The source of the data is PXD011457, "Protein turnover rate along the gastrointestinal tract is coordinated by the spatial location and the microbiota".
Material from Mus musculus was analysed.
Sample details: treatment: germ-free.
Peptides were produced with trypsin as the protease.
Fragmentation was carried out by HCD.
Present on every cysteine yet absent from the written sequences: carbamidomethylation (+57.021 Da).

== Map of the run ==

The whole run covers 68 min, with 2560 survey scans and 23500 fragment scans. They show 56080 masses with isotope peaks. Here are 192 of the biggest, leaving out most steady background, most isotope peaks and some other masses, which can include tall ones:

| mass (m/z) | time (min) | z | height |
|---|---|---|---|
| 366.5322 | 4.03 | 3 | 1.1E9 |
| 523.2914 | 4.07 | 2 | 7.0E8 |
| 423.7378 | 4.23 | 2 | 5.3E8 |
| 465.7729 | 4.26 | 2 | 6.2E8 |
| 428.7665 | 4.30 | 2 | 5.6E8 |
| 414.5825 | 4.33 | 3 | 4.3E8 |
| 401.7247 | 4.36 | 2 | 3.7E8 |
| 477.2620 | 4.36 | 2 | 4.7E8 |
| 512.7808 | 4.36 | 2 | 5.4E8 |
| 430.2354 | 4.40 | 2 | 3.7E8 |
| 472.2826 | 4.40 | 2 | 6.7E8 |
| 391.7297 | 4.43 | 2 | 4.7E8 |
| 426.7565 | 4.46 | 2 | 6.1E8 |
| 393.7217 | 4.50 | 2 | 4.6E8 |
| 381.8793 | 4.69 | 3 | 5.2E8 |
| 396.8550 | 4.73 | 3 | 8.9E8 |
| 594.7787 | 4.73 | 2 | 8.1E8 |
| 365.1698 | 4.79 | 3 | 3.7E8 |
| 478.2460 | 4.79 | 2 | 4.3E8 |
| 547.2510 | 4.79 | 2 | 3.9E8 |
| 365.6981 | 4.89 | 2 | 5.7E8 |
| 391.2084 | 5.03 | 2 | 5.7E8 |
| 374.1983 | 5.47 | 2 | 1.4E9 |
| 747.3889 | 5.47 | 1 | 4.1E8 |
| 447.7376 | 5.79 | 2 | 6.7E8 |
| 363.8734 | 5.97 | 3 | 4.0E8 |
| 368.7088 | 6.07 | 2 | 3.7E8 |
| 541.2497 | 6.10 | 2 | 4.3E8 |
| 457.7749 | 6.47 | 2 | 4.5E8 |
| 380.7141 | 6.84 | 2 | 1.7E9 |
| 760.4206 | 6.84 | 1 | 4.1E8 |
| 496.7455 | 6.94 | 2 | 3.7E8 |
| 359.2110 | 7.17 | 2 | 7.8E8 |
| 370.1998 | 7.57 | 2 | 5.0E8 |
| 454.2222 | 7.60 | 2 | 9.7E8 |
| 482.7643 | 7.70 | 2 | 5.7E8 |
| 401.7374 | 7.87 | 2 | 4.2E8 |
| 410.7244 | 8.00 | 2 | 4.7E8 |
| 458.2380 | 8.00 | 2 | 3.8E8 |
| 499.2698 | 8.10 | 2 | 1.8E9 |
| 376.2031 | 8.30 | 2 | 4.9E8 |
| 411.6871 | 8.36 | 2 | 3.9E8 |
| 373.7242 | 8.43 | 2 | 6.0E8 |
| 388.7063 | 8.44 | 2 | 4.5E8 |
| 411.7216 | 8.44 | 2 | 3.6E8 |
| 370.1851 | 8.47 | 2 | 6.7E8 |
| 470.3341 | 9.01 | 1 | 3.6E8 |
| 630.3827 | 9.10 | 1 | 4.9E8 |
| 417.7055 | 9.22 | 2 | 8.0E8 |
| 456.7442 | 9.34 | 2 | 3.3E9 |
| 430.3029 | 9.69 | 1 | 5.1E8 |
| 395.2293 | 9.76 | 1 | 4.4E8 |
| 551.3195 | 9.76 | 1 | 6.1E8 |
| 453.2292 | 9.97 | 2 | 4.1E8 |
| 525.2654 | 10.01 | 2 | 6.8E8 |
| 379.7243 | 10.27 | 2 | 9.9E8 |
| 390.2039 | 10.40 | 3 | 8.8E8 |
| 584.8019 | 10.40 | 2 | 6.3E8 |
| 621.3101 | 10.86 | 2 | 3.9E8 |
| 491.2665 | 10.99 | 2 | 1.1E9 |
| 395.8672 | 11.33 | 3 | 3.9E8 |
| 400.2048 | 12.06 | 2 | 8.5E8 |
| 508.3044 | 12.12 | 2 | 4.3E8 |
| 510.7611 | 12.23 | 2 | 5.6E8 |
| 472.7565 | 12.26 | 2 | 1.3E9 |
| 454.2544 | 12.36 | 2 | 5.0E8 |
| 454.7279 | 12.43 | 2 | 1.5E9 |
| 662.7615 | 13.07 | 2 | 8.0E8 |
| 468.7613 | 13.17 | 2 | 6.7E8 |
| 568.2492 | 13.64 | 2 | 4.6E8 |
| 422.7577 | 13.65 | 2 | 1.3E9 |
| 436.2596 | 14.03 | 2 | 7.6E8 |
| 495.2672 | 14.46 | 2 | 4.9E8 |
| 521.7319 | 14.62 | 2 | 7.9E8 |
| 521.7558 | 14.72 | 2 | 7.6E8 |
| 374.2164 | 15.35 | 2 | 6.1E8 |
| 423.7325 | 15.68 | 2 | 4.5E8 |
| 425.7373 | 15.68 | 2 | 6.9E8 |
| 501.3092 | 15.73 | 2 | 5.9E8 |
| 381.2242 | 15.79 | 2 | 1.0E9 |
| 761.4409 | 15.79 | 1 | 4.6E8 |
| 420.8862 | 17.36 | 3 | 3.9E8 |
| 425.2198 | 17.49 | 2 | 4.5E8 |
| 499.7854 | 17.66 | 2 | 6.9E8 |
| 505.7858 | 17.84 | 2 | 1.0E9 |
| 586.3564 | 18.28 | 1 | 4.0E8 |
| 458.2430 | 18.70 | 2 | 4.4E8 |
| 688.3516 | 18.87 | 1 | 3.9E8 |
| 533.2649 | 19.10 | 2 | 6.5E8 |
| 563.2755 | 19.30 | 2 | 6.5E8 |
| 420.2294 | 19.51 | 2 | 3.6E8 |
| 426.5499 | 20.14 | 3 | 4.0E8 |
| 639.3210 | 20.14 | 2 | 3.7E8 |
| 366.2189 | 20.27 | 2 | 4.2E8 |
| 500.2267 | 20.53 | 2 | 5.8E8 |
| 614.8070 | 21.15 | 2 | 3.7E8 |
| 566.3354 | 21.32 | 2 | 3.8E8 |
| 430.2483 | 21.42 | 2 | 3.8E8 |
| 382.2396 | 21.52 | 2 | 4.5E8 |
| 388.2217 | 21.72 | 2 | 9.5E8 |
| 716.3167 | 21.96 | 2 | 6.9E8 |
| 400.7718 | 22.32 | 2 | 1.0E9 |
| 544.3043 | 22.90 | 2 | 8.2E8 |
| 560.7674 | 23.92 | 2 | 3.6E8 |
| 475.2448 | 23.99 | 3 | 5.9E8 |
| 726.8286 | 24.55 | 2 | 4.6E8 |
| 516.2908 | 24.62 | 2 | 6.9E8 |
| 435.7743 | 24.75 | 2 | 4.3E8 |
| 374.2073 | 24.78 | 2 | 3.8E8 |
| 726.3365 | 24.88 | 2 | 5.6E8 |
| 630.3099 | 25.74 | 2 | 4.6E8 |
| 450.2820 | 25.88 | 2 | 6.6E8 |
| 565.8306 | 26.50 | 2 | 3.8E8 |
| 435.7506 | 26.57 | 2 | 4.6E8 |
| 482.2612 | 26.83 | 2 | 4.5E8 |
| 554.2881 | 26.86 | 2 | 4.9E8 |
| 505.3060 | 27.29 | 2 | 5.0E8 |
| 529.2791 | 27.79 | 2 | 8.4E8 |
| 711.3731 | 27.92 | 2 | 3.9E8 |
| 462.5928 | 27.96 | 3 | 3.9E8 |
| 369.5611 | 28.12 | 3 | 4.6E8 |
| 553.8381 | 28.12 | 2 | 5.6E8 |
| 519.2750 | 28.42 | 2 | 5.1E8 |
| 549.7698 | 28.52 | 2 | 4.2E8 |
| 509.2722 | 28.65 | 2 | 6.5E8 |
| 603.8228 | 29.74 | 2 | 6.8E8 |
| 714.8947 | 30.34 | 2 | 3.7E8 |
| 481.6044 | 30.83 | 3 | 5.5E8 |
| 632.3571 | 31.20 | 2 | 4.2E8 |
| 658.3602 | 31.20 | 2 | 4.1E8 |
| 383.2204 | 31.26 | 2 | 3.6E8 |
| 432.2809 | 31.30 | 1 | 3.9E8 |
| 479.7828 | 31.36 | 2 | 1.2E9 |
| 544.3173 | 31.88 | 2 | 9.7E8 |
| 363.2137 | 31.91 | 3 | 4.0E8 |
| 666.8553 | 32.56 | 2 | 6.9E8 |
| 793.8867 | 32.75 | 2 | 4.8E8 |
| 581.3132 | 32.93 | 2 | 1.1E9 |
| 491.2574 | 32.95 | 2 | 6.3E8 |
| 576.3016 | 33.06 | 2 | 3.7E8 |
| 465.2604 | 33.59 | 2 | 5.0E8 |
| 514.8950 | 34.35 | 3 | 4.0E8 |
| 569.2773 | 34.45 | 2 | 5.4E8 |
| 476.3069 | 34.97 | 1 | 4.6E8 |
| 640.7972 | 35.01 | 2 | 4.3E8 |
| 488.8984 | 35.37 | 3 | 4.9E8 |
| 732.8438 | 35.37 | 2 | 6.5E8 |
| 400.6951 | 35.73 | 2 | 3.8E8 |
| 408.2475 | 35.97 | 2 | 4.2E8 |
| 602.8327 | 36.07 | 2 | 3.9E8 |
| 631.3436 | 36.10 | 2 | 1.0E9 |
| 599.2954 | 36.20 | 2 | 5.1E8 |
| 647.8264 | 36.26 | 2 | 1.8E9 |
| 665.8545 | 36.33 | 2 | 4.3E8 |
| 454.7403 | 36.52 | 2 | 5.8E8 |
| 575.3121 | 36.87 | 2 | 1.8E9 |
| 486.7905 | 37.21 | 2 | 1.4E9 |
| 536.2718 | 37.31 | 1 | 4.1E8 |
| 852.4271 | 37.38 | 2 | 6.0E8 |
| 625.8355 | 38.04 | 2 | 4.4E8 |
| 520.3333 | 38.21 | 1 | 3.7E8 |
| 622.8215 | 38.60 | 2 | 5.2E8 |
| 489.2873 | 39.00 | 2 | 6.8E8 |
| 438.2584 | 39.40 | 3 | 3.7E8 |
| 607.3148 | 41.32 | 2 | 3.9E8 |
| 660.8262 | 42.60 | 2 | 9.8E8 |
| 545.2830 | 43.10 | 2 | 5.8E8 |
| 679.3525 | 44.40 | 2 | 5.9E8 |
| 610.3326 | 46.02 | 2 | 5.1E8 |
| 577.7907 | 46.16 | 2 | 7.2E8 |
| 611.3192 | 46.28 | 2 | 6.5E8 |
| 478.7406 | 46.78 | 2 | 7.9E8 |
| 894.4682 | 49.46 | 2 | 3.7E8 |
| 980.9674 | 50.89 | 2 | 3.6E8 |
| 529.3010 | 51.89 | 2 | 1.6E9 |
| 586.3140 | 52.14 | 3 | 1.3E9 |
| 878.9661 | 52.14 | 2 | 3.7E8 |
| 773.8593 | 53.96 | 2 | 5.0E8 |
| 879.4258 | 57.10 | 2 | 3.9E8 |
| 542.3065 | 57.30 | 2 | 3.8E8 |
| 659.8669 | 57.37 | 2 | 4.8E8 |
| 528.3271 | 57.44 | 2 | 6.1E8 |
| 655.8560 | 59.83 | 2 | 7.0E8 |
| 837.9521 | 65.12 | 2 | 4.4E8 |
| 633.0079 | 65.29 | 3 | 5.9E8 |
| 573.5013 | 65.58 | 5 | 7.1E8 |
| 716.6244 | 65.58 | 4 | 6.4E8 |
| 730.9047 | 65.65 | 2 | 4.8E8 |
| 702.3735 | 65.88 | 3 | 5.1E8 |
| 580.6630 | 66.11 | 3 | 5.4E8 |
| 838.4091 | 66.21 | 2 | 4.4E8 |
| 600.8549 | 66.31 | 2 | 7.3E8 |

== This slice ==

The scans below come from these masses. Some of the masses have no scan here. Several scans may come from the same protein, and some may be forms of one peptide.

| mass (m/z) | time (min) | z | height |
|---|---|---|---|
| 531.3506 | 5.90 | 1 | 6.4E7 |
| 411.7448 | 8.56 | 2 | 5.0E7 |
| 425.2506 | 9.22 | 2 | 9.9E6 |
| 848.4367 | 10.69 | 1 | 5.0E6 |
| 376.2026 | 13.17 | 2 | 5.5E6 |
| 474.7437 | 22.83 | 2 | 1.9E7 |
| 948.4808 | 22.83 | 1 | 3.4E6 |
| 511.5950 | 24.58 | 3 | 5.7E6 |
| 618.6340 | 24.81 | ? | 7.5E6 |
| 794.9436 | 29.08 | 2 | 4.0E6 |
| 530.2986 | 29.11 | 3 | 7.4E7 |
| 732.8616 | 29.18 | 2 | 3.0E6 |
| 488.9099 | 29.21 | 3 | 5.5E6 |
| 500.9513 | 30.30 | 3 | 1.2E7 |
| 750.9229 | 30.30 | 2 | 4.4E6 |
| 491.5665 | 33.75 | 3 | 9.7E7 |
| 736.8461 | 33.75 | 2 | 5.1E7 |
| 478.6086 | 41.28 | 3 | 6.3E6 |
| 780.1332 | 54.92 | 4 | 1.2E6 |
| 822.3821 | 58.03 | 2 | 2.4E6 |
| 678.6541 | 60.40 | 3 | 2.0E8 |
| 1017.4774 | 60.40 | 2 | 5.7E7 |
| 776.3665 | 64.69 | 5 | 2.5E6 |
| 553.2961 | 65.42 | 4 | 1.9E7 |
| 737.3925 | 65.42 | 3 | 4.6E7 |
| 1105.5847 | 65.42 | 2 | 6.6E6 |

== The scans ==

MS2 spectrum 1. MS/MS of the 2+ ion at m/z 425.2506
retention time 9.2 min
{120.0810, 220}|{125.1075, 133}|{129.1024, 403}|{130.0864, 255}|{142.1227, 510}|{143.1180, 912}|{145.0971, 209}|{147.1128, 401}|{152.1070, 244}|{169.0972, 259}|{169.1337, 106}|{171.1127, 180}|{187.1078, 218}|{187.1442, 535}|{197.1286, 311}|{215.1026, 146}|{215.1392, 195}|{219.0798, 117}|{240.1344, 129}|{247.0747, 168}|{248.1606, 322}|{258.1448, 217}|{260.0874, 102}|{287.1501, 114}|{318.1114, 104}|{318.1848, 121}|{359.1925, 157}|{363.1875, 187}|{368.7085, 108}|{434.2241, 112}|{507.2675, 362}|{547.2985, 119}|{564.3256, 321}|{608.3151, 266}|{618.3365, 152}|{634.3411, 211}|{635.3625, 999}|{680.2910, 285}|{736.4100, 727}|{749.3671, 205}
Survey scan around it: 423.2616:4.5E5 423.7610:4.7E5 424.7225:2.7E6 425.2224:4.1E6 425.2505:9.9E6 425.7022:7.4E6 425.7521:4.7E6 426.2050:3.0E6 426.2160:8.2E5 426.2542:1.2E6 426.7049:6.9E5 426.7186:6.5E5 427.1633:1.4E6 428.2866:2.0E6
Peaks accounted for:
  635.36 y5
  736.41 y6
  187.14 a2
  129.10 y1-H2O
  147.11 y1
  564.33 y4
  197.13 b2-H2O
  130.09 y1-NH3
  120.08 immonium F
  215.14 b2
  618.34 y5-NH3
  318.18 y5^2+
  547.30 y4-NH3
  368.71 y6^2+
Sequence: LTAFRNK 95%
Protein: NADH dehydrogenase [ubiquinone] 1 beta subcomplex subunit 1 (Ndufb1, P0DN34)

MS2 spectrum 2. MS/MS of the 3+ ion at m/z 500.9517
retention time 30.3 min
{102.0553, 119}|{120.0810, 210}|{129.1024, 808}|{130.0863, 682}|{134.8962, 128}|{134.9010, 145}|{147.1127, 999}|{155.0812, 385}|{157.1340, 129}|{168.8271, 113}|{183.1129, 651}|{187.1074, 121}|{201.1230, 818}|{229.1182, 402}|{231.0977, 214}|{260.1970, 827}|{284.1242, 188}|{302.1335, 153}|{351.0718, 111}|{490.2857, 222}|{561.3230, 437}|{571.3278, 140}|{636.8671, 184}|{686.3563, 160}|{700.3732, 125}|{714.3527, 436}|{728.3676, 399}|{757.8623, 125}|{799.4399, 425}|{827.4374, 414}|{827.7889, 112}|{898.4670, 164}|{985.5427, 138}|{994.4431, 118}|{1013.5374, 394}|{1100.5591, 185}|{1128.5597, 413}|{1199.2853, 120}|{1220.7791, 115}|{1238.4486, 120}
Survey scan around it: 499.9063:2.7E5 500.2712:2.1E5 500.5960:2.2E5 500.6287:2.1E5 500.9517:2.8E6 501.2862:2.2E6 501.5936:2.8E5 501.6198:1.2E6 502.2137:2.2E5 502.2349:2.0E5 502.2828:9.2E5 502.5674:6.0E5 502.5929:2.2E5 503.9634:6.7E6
Peaks accounted for:
  147.11 y1
  260.20 y2
  201.12 a2
  129.10 y1-H2O
  130.09 y1-NH3
  561.32 y5
  799.44 a8
  827.44 b8
  229.12 b2
  728.37 b7
  490.29 y4
  231.10 internal TE
  284.12 internal ATE-H2O
  636.87 y12^2+
  302.13 internal ATE
  700.37 a7
  102.06 immonium E
Sequence: LDSQRGAVIATELK 99%
Protein: Eukaryotic translation initiation factor 3 subunit D (Eif3d, O70194)

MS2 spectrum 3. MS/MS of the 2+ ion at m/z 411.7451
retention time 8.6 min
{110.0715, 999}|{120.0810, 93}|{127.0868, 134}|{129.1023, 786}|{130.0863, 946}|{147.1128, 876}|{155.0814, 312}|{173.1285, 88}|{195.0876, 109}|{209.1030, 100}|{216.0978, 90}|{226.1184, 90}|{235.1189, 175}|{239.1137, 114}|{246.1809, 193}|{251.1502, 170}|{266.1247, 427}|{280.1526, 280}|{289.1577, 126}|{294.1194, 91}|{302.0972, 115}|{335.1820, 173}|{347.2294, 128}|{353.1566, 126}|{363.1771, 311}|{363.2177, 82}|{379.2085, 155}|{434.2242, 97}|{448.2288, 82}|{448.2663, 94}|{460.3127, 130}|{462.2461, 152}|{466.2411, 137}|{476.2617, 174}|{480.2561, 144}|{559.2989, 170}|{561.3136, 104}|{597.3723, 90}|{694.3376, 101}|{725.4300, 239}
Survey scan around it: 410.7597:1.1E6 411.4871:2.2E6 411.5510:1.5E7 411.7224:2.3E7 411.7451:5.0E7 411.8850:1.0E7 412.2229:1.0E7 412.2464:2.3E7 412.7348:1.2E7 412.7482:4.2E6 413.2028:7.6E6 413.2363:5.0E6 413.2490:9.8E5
Peaks accounted for:
  110.07 immonium H
  130.09 y1-NH3
  147.11 y1
  129.10 y1-H2O
  266.12 internal GAH
  155.08 b2
  363.18 b4
  280.15 b6-H2O^2+
  725.43 y7
  246.18 y2
  476.26 b5
  335.18 a4
  251.15 internal HL
  559.30 b6-H2O
  379.21 internal GAHL
  127.09 a2
  460.31 y4
  347.23 y3
  289.16 b6^2+
  209.10 internal AH
  448.27 a5
  226.12 b3
  597.37 y5
  363.22 y7^2+
Sequence: PGAHLTVK 99%
Protein: Heterogeneous nuclear ribonucleoprotein A3 (Hnrnpa3, Q8BG05) (or a close relative)

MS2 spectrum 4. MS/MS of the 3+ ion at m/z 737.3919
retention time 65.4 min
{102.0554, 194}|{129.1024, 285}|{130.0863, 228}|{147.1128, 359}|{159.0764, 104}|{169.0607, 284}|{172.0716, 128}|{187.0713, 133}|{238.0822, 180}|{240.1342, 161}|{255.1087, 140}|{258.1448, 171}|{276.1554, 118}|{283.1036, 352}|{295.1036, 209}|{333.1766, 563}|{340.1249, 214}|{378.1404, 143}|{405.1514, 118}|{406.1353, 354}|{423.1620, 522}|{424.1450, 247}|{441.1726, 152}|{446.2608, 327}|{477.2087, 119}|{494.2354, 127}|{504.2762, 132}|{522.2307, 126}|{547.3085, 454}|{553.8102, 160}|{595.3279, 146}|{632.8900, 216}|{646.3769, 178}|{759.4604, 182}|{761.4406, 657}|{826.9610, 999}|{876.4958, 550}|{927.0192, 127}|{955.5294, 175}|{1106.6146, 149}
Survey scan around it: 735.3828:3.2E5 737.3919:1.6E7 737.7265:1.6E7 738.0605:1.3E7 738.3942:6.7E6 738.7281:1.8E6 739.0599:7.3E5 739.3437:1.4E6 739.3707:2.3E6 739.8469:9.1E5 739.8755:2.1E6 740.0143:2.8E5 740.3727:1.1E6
Peaks accounted for:
  826.96 y15^2+
  761.44 y14^2+
  333.18 y3
  876.50 y16^2+
  547.31 y5
  147.11 y1
  283.10 b3-H2O
  446.26 y4
  129.10 y1-H2O
  169.06 b2-H2O
  130.09 y1-NH3
  632.89 y11^2+
  340.12 b4-H2O
  102.06 a1
  759.46 y7
  646.38 y6
  955.53 y18^2+
  258.14 y2-H2O
  441.17 b5-H2O
  187.07 b2
  172.07 internal GN
  927.02 y17^2+
  276.16 y2
  159.08 a2
Sequence: EGNGTVMGAEIRHVLVTLGEK 99%
Protein: Myosin light polypeptide 6 (Myl6, Q60605)

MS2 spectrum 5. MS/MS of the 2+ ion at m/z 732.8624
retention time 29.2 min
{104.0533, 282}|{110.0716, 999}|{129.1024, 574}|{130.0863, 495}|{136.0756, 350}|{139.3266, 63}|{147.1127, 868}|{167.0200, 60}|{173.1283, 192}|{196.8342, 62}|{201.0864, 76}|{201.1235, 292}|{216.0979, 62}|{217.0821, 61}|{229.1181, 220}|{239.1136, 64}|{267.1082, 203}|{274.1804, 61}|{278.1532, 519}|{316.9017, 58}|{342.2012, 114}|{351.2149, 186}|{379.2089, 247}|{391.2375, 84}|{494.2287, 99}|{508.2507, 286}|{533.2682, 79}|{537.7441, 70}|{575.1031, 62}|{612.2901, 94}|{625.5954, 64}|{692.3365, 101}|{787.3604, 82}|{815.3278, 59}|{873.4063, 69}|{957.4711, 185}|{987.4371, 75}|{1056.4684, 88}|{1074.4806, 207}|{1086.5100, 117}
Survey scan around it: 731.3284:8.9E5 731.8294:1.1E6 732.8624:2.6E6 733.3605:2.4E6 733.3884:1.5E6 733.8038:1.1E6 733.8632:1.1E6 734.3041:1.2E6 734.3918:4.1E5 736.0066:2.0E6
Peaks accounted for:
  110.07 immonium H
  147.11 y1
  129.10 y1-H2O
  278.15 y2
  130.09 y1-NH3
  136.08 immonium Y
  201.12 internal SI
  508.25 b5
  104.05 immonium M
  379.21 b4
  1074.48 b10
  267.11 internal HE
  173.13 internal SI-CO
  351.21 a4
  957.47 y8
  1086.51 y9
  692.34 b7-H2O
  494.23 b9^2+
  612.29 y10^2+
  1056.47 b10-H2O
  391.24 y3
  537.74 b10^2+
  873.41 b8
  239.11 internal HE-CO
Sequence: AGIHETTYNSIMK 99%
Protein: Actin, alpha cardiac muscle 1 (Actc1, P68033) (or a close relative)

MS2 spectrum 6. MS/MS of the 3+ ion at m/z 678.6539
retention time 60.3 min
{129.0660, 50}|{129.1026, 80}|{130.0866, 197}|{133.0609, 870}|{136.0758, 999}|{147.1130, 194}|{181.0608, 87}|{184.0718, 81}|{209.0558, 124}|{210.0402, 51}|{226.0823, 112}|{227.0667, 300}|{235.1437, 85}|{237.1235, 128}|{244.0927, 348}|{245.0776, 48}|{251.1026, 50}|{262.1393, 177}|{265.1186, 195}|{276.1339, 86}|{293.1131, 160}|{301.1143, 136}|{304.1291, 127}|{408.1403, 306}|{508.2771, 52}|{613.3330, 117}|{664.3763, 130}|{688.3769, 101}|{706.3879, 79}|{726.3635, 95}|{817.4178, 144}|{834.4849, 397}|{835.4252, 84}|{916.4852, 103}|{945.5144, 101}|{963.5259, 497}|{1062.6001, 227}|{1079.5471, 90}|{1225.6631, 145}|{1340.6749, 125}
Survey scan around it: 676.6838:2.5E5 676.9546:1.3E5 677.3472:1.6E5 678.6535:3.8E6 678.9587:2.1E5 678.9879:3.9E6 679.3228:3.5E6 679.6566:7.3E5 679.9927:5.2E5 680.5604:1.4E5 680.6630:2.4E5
Peaks accounted for:
  136.08 immonium Y
  963.53 y8
  834.48 y7
  244.09 b2
  408.14 internal YED
  227.07 b2-NH3
  1062.60 y9
  130.09 y1-NH3
  265.12 internal TY
  147.11 y1
  262.14 y2
  293.11 internal YE
  1225.66 y10
  301.11 b3
  664.38 y5
  237.12 internal TY-CO
  1340.67 y11
  613.33 y10^2+
  226.08 b2-H2O
  945.51 y8-H2O
  726.36 y12-H2O^2+
  129.10 y1-H2O
  508.28 y4
  245.08 internal ED
Sequence: DQGTYEDYVEGLRVFDK 99%
Protein: Myosin light polypeptide 6 (Myl6, Q60605)

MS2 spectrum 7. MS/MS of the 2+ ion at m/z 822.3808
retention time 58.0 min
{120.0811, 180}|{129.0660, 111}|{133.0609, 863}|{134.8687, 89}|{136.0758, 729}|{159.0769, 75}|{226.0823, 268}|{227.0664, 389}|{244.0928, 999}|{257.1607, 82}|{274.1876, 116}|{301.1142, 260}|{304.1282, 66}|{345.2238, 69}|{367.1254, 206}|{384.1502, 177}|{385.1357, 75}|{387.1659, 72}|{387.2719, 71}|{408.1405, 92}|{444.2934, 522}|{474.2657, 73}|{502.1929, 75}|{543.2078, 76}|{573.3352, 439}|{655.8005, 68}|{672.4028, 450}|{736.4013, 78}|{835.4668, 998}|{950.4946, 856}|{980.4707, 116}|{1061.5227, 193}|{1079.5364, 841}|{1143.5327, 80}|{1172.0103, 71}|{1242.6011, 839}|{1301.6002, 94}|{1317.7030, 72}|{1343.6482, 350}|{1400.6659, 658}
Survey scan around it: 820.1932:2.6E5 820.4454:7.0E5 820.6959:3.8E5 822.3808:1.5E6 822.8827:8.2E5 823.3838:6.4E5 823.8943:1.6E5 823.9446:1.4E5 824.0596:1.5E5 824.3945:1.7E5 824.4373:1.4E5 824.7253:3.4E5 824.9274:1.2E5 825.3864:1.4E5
Against scan 6, the neutral mass is about 390.19 Da lighter. The peaks in common include scan 6's b2 and b3. Shifted by that mass: scan 6's y5 to 274.19 (y2 here), y7 to 444.29 (y4 here), y8 to 573.34 (y5 here), y9 to 672.40 (y6 here), y10 to 835.47 (y7 here).
Peaks accounted for:
  244.09 b2
  835.47 y7
  950.49 y8
  1079.54 y9
  1242.60 y10
  136.08 immonium Y
  1400.67 y12
  444.29 y4
  672.40 y6
  573.34 y5
  227.07 b2-NH3
  1343.65 y11
  226.08 b2-H2O
  301.11 b3
  1061.52 y9-H2O
  384.15 b4-H2O
  274.19 y2
  408.14 internal YED
  257.16 y2-NH3
  385.14 b4-NH3
  159.08 internal GT
  387.27 y3
Sequence: DQGTYEDYVEGLRV 99%
Protein: Myosin light polypeptide 6 (Myl6, Q60605)

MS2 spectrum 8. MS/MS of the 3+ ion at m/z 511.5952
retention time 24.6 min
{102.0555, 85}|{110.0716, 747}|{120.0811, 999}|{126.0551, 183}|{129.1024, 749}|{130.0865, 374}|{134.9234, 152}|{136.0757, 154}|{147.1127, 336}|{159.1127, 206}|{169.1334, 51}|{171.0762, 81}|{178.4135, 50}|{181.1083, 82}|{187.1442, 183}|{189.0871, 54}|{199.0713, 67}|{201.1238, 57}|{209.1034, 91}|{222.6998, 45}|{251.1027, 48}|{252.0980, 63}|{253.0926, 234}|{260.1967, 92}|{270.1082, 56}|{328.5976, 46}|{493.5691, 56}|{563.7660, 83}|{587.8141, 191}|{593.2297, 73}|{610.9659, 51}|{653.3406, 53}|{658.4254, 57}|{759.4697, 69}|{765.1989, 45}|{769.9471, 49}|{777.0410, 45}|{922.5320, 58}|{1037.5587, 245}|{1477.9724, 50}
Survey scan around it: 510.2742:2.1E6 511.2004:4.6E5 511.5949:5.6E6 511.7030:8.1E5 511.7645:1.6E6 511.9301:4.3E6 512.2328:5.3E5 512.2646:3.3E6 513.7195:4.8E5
Peaks accounted for:
  129.10 y1-H2O
  110.07 immonium H
  130.09 y1-NH3
  147.11 y1
  1037.56 y8
  253.09 internal HD
  587.81 y9^2+
  136.08 immonium Y
  260.20 y2
  209.10 internal AH
  102.06 a1
  563.77 b10-H2O^2+
  181.11 internal AH-CO
  593.23 b6-H2O
  759.47 y6
  199.07 b2-H2O
  922.53 y7
  658.43 y5
  270.11 b3-H2O
  189.09 a2
Sequence: ESAAHDYTLRELK 99%
Protein: Tyrosine-protein phosphatase non-receptor type 11 (Ptpn11, P35235)

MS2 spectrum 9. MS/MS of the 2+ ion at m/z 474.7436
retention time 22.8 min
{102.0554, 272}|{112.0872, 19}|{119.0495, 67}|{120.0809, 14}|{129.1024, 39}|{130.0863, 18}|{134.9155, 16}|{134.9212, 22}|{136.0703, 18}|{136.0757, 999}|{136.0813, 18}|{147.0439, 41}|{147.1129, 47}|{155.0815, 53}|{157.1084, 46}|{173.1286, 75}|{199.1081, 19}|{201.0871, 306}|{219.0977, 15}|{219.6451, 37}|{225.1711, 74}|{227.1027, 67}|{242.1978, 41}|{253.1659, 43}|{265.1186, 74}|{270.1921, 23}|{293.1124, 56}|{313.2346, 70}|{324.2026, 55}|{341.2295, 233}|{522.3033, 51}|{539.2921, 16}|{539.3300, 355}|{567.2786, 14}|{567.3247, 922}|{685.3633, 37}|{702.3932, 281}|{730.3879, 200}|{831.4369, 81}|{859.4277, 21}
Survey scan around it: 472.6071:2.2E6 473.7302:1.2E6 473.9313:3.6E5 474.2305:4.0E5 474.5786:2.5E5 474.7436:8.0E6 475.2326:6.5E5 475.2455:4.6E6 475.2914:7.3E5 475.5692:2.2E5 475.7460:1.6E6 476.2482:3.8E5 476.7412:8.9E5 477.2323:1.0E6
Peaks accounted for:
  136.08 immonium Y
  567.32 b5
  539.33 a5
  201.09 y2-H2O
  702.39 a6
  102.06 immonium E
  341.23 b3
  730.39 b6
  831.44 a7
  265.12 internal EY-CO
  313.23 a3
  227.10 internal PE
  293.11 internal EY
  324.20 b3-NH3
  253.17 b2-NH3
  242.20 a2
  219.65 b4^2+
  270.19 b2
  859.43 b7
  199.11 internal PE-CO
  112.09 immonium R-NH3
  219.10 y2
Sequence: RLAPEYEA 99%
Protein: Protein disulfide-isomerase A3 (Pdia3, P27773)

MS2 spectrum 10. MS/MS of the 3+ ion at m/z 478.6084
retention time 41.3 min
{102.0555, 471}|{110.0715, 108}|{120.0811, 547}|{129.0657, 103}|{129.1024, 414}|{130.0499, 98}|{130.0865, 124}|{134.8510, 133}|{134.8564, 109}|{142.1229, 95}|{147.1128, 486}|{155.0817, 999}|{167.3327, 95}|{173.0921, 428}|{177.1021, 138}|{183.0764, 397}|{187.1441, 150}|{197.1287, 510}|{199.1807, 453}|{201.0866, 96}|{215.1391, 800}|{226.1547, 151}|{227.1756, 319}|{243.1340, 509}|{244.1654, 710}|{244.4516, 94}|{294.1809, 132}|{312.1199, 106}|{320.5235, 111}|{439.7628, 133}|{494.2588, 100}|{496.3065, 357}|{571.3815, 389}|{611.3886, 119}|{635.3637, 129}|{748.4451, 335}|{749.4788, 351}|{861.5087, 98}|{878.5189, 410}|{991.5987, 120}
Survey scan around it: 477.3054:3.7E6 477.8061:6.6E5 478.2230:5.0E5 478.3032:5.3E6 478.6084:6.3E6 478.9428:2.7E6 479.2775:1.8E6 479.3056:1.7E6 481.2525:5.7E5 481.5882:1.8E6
Peaks accounted for:
  244.17 y2
  147.11 y1
  102.06 a1
  173.09 a2
  129.10 y1-H2O
  878.52 y7
  183.08 b2-H2O
  496.31 y8^2+
  749.48 y6
  226.15 y2-H2O
  439.76 y7^2+
  130.09 y1-NH3
  991.60 y8
  110.07 immonium H
  312.12 b3-H2O
  201.09 b2
Sequence: EAEILEVLRHPK 99%
Protein: Oxygen-dependent coproporphyrinogen-III oxidase, mitochondrial (Cpox, P36552)

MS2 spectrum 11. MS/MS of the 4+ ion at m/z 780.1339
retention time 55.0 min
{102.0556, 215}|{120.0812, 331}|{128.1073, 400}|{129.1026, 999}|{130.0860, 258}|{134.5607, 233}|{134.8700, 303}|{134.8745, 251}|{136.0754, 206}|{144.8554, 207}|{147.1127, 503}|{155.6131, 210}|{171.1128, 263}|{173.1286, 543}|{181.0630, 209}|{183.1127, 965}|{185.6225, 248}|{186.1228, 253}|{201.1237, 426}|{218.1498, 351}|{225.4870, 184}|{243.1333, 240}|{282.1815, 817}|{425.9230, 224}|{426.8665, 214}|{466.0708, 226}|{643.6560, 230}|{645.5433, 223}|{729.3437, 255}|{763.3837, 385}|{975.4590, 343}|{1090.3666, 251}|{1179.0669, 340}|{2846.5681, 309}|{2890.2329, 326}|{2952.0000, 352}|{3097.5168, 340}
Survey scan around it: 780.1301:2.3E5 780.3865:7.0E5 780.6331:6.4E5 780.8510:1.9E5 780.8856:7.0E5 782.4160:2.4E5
Peaks accounted for: no ion series assigned
Sequence: unassigned

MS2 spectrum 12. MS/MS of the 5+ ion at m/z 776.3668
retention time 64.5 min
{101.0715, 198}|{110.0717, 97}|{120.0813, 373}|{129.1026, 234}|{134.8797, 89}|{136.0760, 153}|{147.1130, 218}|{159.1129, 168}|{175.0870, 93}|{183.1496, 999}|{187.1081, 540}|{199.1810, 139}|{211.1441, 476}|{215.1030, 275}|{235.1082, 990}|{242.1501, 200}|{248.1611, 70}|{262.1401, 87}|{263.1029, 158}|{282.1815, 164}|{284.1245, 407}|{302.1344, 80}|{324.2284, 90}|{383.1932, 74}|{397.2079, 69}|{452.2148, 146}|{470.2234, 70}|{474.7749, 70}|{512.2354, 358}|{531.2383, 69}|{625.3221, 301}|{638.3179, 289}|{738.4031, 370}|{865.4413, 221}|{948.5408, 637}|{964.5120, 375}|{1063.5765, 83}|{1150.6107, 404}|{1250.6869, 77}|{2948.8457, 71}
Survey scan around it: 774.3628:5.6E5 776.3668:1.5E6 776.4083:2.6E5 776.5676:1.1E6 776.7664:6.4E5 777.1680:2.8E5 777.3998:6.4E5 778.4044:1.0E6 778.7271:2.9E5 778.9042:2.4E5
Peaks accounted for: no ion series assigned
Sequence: no peptide assigned

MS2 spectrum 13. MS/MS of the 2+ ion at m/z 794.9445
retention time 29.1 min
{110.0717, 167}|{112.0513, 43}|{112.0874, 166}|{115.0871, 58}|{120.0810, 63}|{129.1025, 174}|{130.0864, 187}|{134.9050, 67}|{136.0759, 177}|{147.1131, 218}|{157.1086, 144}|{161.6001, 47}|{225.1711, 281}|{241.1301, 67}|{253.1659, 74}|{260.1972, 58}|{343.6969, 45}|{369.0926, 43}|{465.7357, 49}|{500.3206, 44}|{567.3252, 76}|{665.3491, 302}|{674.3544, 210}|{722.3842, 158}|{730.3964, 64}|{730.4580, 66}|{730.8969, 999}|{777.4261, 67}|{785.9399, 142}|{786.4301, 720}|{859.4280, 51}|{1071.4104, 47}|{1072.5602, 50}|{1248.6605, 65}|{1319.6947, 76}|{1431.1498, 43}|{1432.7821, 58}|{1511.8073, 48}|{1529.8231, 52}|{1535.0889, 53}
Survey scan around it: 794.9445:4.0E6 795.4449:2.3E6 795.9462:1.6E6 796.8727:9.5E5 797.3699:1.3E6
Against scan 9, this peptide measures about 640.40 Da heavier. The peaks in common include that scan's b5, b6 and b7.
Peaks accounted for:
  786.43 precursor-NH3^2+
  665.35 b12^2+
  147.11 y1
  130.09 y1-NH3
  136.08 immonium Y
  129.10 y1-H2O
  112.09 immonium R-NH3
  785.94 precursor-H2O^2+
  567.33 b5
  1319.69 y12
  253.17 b2-NH3
  730.46 y7
  1248.66 y11
  730.40 b6
  1432.78 y13
  260.20 y2
  859.43 b7
  465.74 b8^2+
  500.32 y4-NH3
Sequence: RLAPEYEAAATRLK 99%
Protein: Protein disulfide-isomerase A3 (Pdia3, P27773)

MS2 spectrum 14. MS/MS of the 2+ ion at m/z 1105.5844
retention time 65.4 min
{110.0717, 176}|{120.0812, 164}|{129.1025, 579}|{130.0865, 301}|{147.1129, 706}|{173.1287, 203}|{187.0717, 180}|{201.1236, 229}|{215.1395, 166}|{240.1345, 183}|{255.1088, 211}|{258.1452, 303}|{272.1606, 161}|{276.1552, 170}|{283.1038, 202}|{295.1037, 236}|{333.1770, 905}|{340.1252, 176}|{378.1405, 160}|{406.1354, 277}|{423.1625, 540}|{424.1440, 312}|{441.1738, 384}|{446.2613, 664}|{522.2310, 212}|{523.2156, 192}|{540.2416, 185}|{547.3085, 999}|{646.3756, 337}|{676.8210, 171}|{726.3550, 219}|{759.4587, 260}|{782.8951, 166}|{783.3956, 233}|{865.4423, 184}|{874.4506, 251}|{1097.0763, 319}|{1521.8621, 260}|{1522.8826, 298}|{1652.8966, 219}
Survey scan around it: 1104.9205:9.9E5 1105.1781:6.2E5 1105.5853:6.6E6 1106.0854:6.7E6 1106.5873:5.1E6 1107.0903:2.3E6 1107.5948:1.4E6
Same neutral mass as scan 4, at another charge and at about the same time. Shared peaks include that scan's b2, y1, y2, y3, y4, y5, y6 and y7.
Peaks accounted for:
  547.31 y5
  333.18 y3
  147.11 y1
  446.26 y4
  129.10 y1-H2O
  441.17 b5-H2O
  646.38 y6
  1097.08 precursor-NH3^2+
  258.15 y2-H2O
  130.09 y1-NH3
  1521.86 y14
  759.46 y7
  874.45 b17-NH3^2+
  783.40 b15^2+ isotope
  201.12 internal TV
  1652.90 y15
  726.36 b14^2+
  173.13 internal TV-CO
  283.10 b3-H2O
  540.24 b6-H2O
  187.07 b2
  340.13 b4-H2O
  110.07 immonium H
  676.82 b13^2+
  276.16 y2
  782.90 b15^2+
  215.14 internal TL
  272.16 internal TLG
Sequence: EGNGTVMGAEIRHVLVTLGEK 99%
Protein: Myosin light polypeptide 6 (Myl6, Q60605)

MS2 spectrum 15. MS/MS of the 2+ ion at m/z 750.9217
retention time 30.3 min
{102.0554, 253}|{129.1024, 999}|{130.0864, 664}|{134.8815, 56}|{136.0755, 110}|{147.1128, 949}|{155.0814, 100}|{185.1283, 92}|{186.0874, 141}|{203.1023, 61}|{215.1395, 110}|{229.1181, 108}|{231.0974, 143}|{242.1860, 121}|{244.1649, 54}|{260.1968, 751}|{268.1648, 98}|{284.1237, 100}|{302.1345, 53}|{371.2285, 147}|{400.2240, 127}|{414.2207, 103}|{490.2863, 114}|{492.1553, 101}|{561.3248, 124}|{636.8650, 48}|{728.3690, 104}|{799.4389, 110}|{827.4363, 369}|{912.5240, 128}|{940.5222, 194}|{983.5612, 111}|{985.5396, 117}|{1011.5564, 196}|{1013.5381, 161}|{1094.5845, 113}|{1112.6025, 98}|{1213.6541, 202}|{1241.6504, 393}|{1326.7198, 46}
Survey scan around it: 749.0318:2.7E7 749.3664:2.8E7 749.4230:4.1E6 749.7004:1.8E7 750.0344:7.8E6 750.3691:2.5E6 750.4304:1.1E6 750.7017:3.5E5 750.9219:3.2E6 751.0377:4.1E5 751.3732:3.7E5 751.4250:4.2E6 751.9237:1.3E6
The same neutral mass as scan 2, in a different charge state and at about the same time. The peaks in common include that scan's b2, b7, b8, y1, y2, y4, y5 and y12^2+.
Peaks accounted for:
  129.10 y1-H2O
  147.11 y1
  260.20 y2
  130.09 y1-NH3
  1241.65 b12
  827.44 b8
  102.06 immonium E
  1213.65 a12
  1011.56 b10
  940.52 b9
  371.23 y3-H2O
  231.10 internal TE
  912.52 a9
  561.32 y5
  242.19 y2-H2O
  490.29 y4
  1094.58 b11-H2O
  983.56 a10
  799.44 a8
  229.12 b2
  728.37 b7
  414.22 b8^2+
  284.12 internal ATE-H2O
  1112.60 b11
  185.13 internal IA
  203.10 internal TE-CO
  302.13 internal ATE
  636.87 y12^2+
Sequence: LDSQRGAVIATELK 99%
Protein: Eukaryotic translation initiation factor 3 subunit D (Eif3d, O70194)

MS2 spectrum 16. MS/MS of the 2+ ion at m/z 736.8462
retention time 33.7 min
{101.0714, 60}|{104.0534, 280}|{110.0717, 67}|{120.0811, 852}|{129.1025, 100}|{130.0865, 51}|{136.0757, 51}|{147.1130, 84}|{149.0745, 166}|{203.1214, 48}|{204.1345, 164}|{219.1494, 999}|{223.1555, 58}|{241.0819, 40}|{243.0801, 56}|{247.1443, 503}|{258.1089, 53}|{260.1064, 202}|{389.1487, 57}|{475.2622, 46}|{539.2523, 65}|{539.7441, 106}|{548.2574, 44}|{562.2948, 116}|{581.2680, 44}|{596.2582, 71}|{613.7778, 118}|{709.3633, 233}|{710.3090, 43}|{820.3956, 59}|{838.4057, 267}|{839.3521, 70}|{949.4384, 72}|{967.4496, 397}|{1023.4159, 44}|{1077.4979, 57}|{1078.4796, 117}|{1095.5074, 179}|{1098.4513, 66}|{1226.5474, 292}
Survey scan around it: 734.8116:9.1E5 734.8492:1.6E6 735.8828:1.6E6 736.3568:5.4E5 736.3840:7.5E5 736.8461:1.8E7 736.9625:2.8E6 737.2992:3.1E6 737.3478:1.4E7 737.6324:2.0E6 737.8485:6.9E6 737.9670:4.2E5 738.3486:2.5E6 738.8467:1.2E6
Peaks accounted for:
  219.15 a2
  120.08 immonium F
  247.14 b2
  967.45 y8
  1226.55 y10
  104.05 immonium M
  838.41 y7
  709.36 y6
  260.11 internal MQ
  1095.51 y9
  204.13 y2
  613.78 y10^2+
  1078.48 y9-NH3
  562.29 y5
  539.74 y9-NH3^2+
  129.10 y1-H2O
  147.11 y1
  949.44 y8-H2O
  539.25 y9-H2O^2+
  101.07 immonium Q
  820.40 y7-H2O
  1077.50 y9-H2O
  389.15 internal MQE
  258.11 internal QE
  130.09 y1-NH3
  475.26 y4
  548.26 y9^2+
Sequence: FVMQEEFSRDGK 99%
Protein: Protein disulfide-isomerase A3 (Pdia3, P27773)

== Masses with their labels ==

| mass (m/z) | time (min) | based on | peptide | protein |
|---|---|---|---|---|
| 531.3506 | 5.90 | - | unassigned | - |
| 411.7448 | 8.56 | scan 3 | PGAHLTVK | Hnrnpa3 (or a close relative) |
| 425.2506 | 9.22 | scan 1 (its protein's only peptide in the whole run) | LTAFRNK | Ndufb1 (rests on one peptide) |
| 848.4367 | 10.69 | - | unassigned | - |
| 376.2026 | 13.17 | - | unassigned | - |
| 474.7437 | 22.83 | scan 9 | RLAPEYEA | Pdia3 |
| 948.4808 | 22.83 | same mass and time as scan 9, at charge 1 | RLAPEYEA | Pdia3 |
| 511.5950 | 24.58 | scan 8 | ESAAHDYTLRELK | Ptpn11 |
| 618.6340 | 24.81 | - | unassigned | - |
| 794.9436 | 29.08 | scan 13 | RLAPEYEAAATRLK | Pdia3 |
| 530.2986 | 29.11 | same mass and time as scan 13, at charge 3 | RLAPEYEAAATRLK | Pdia3 |
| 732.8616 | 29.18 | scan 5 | AGIHETTYNSIMK | Actc1 (or a close relative) |
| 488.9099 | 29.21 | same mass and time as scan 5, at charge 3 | AGIHETTYNSIMK | Actc1 (or a close relative) |
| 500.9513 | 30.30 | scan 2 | LDSQRGAVIATELK | Eif3d |
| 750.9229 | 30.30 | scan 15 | LDSQRGAVIATELK | Eif3d |
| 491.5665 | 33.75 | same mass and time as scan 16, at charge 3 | FVMQEEFSRDGK | Pdia3 |
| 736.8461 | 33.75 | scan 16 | FVMQEEFSRDGK | Pdia3 |
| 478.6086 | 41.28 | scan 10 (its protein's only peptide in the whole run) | EAEILEVLRHPK | Cpox (rests on one peptide) |
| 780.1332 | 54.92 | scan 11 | unassigned | - |
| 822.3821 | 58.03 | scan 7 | DQGTYEDYVEGLRV | Myl6 |
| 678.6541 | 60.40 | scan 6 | DQGTYEDYVEGLRVFDK | Myl6 |
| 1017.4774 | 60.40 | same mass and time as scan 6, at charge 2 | DQGTYEDYVEGLRVFDK | Myl6 |
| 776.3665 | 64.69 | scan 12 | unassigned | - |
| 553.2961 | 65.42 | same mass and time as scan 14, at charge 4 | EGNGTVMGAEIRHVLVTLGEK | Myl6 |
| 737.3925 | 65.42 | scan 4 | EGNGTVMGAEIRHVLVTLGEK | Myl6 |
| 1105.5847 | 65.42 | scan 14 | EGNGTVMGAEIRHVLVTLGEK | Myl6 |

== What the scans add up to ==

- Scans 4, 6, 7 and 14: 3 peptides of Myosin light polypeptide 6 (Myl6, Q60605). These scans cover residues 82-119 of its 151 residues.
- Scans 9, 13 and 16: 3 peptides of Protein disulfide-isomerase A3 (Pdia3, P27773). These scans cover residues 62-75 and 336-347 of its 505 residues.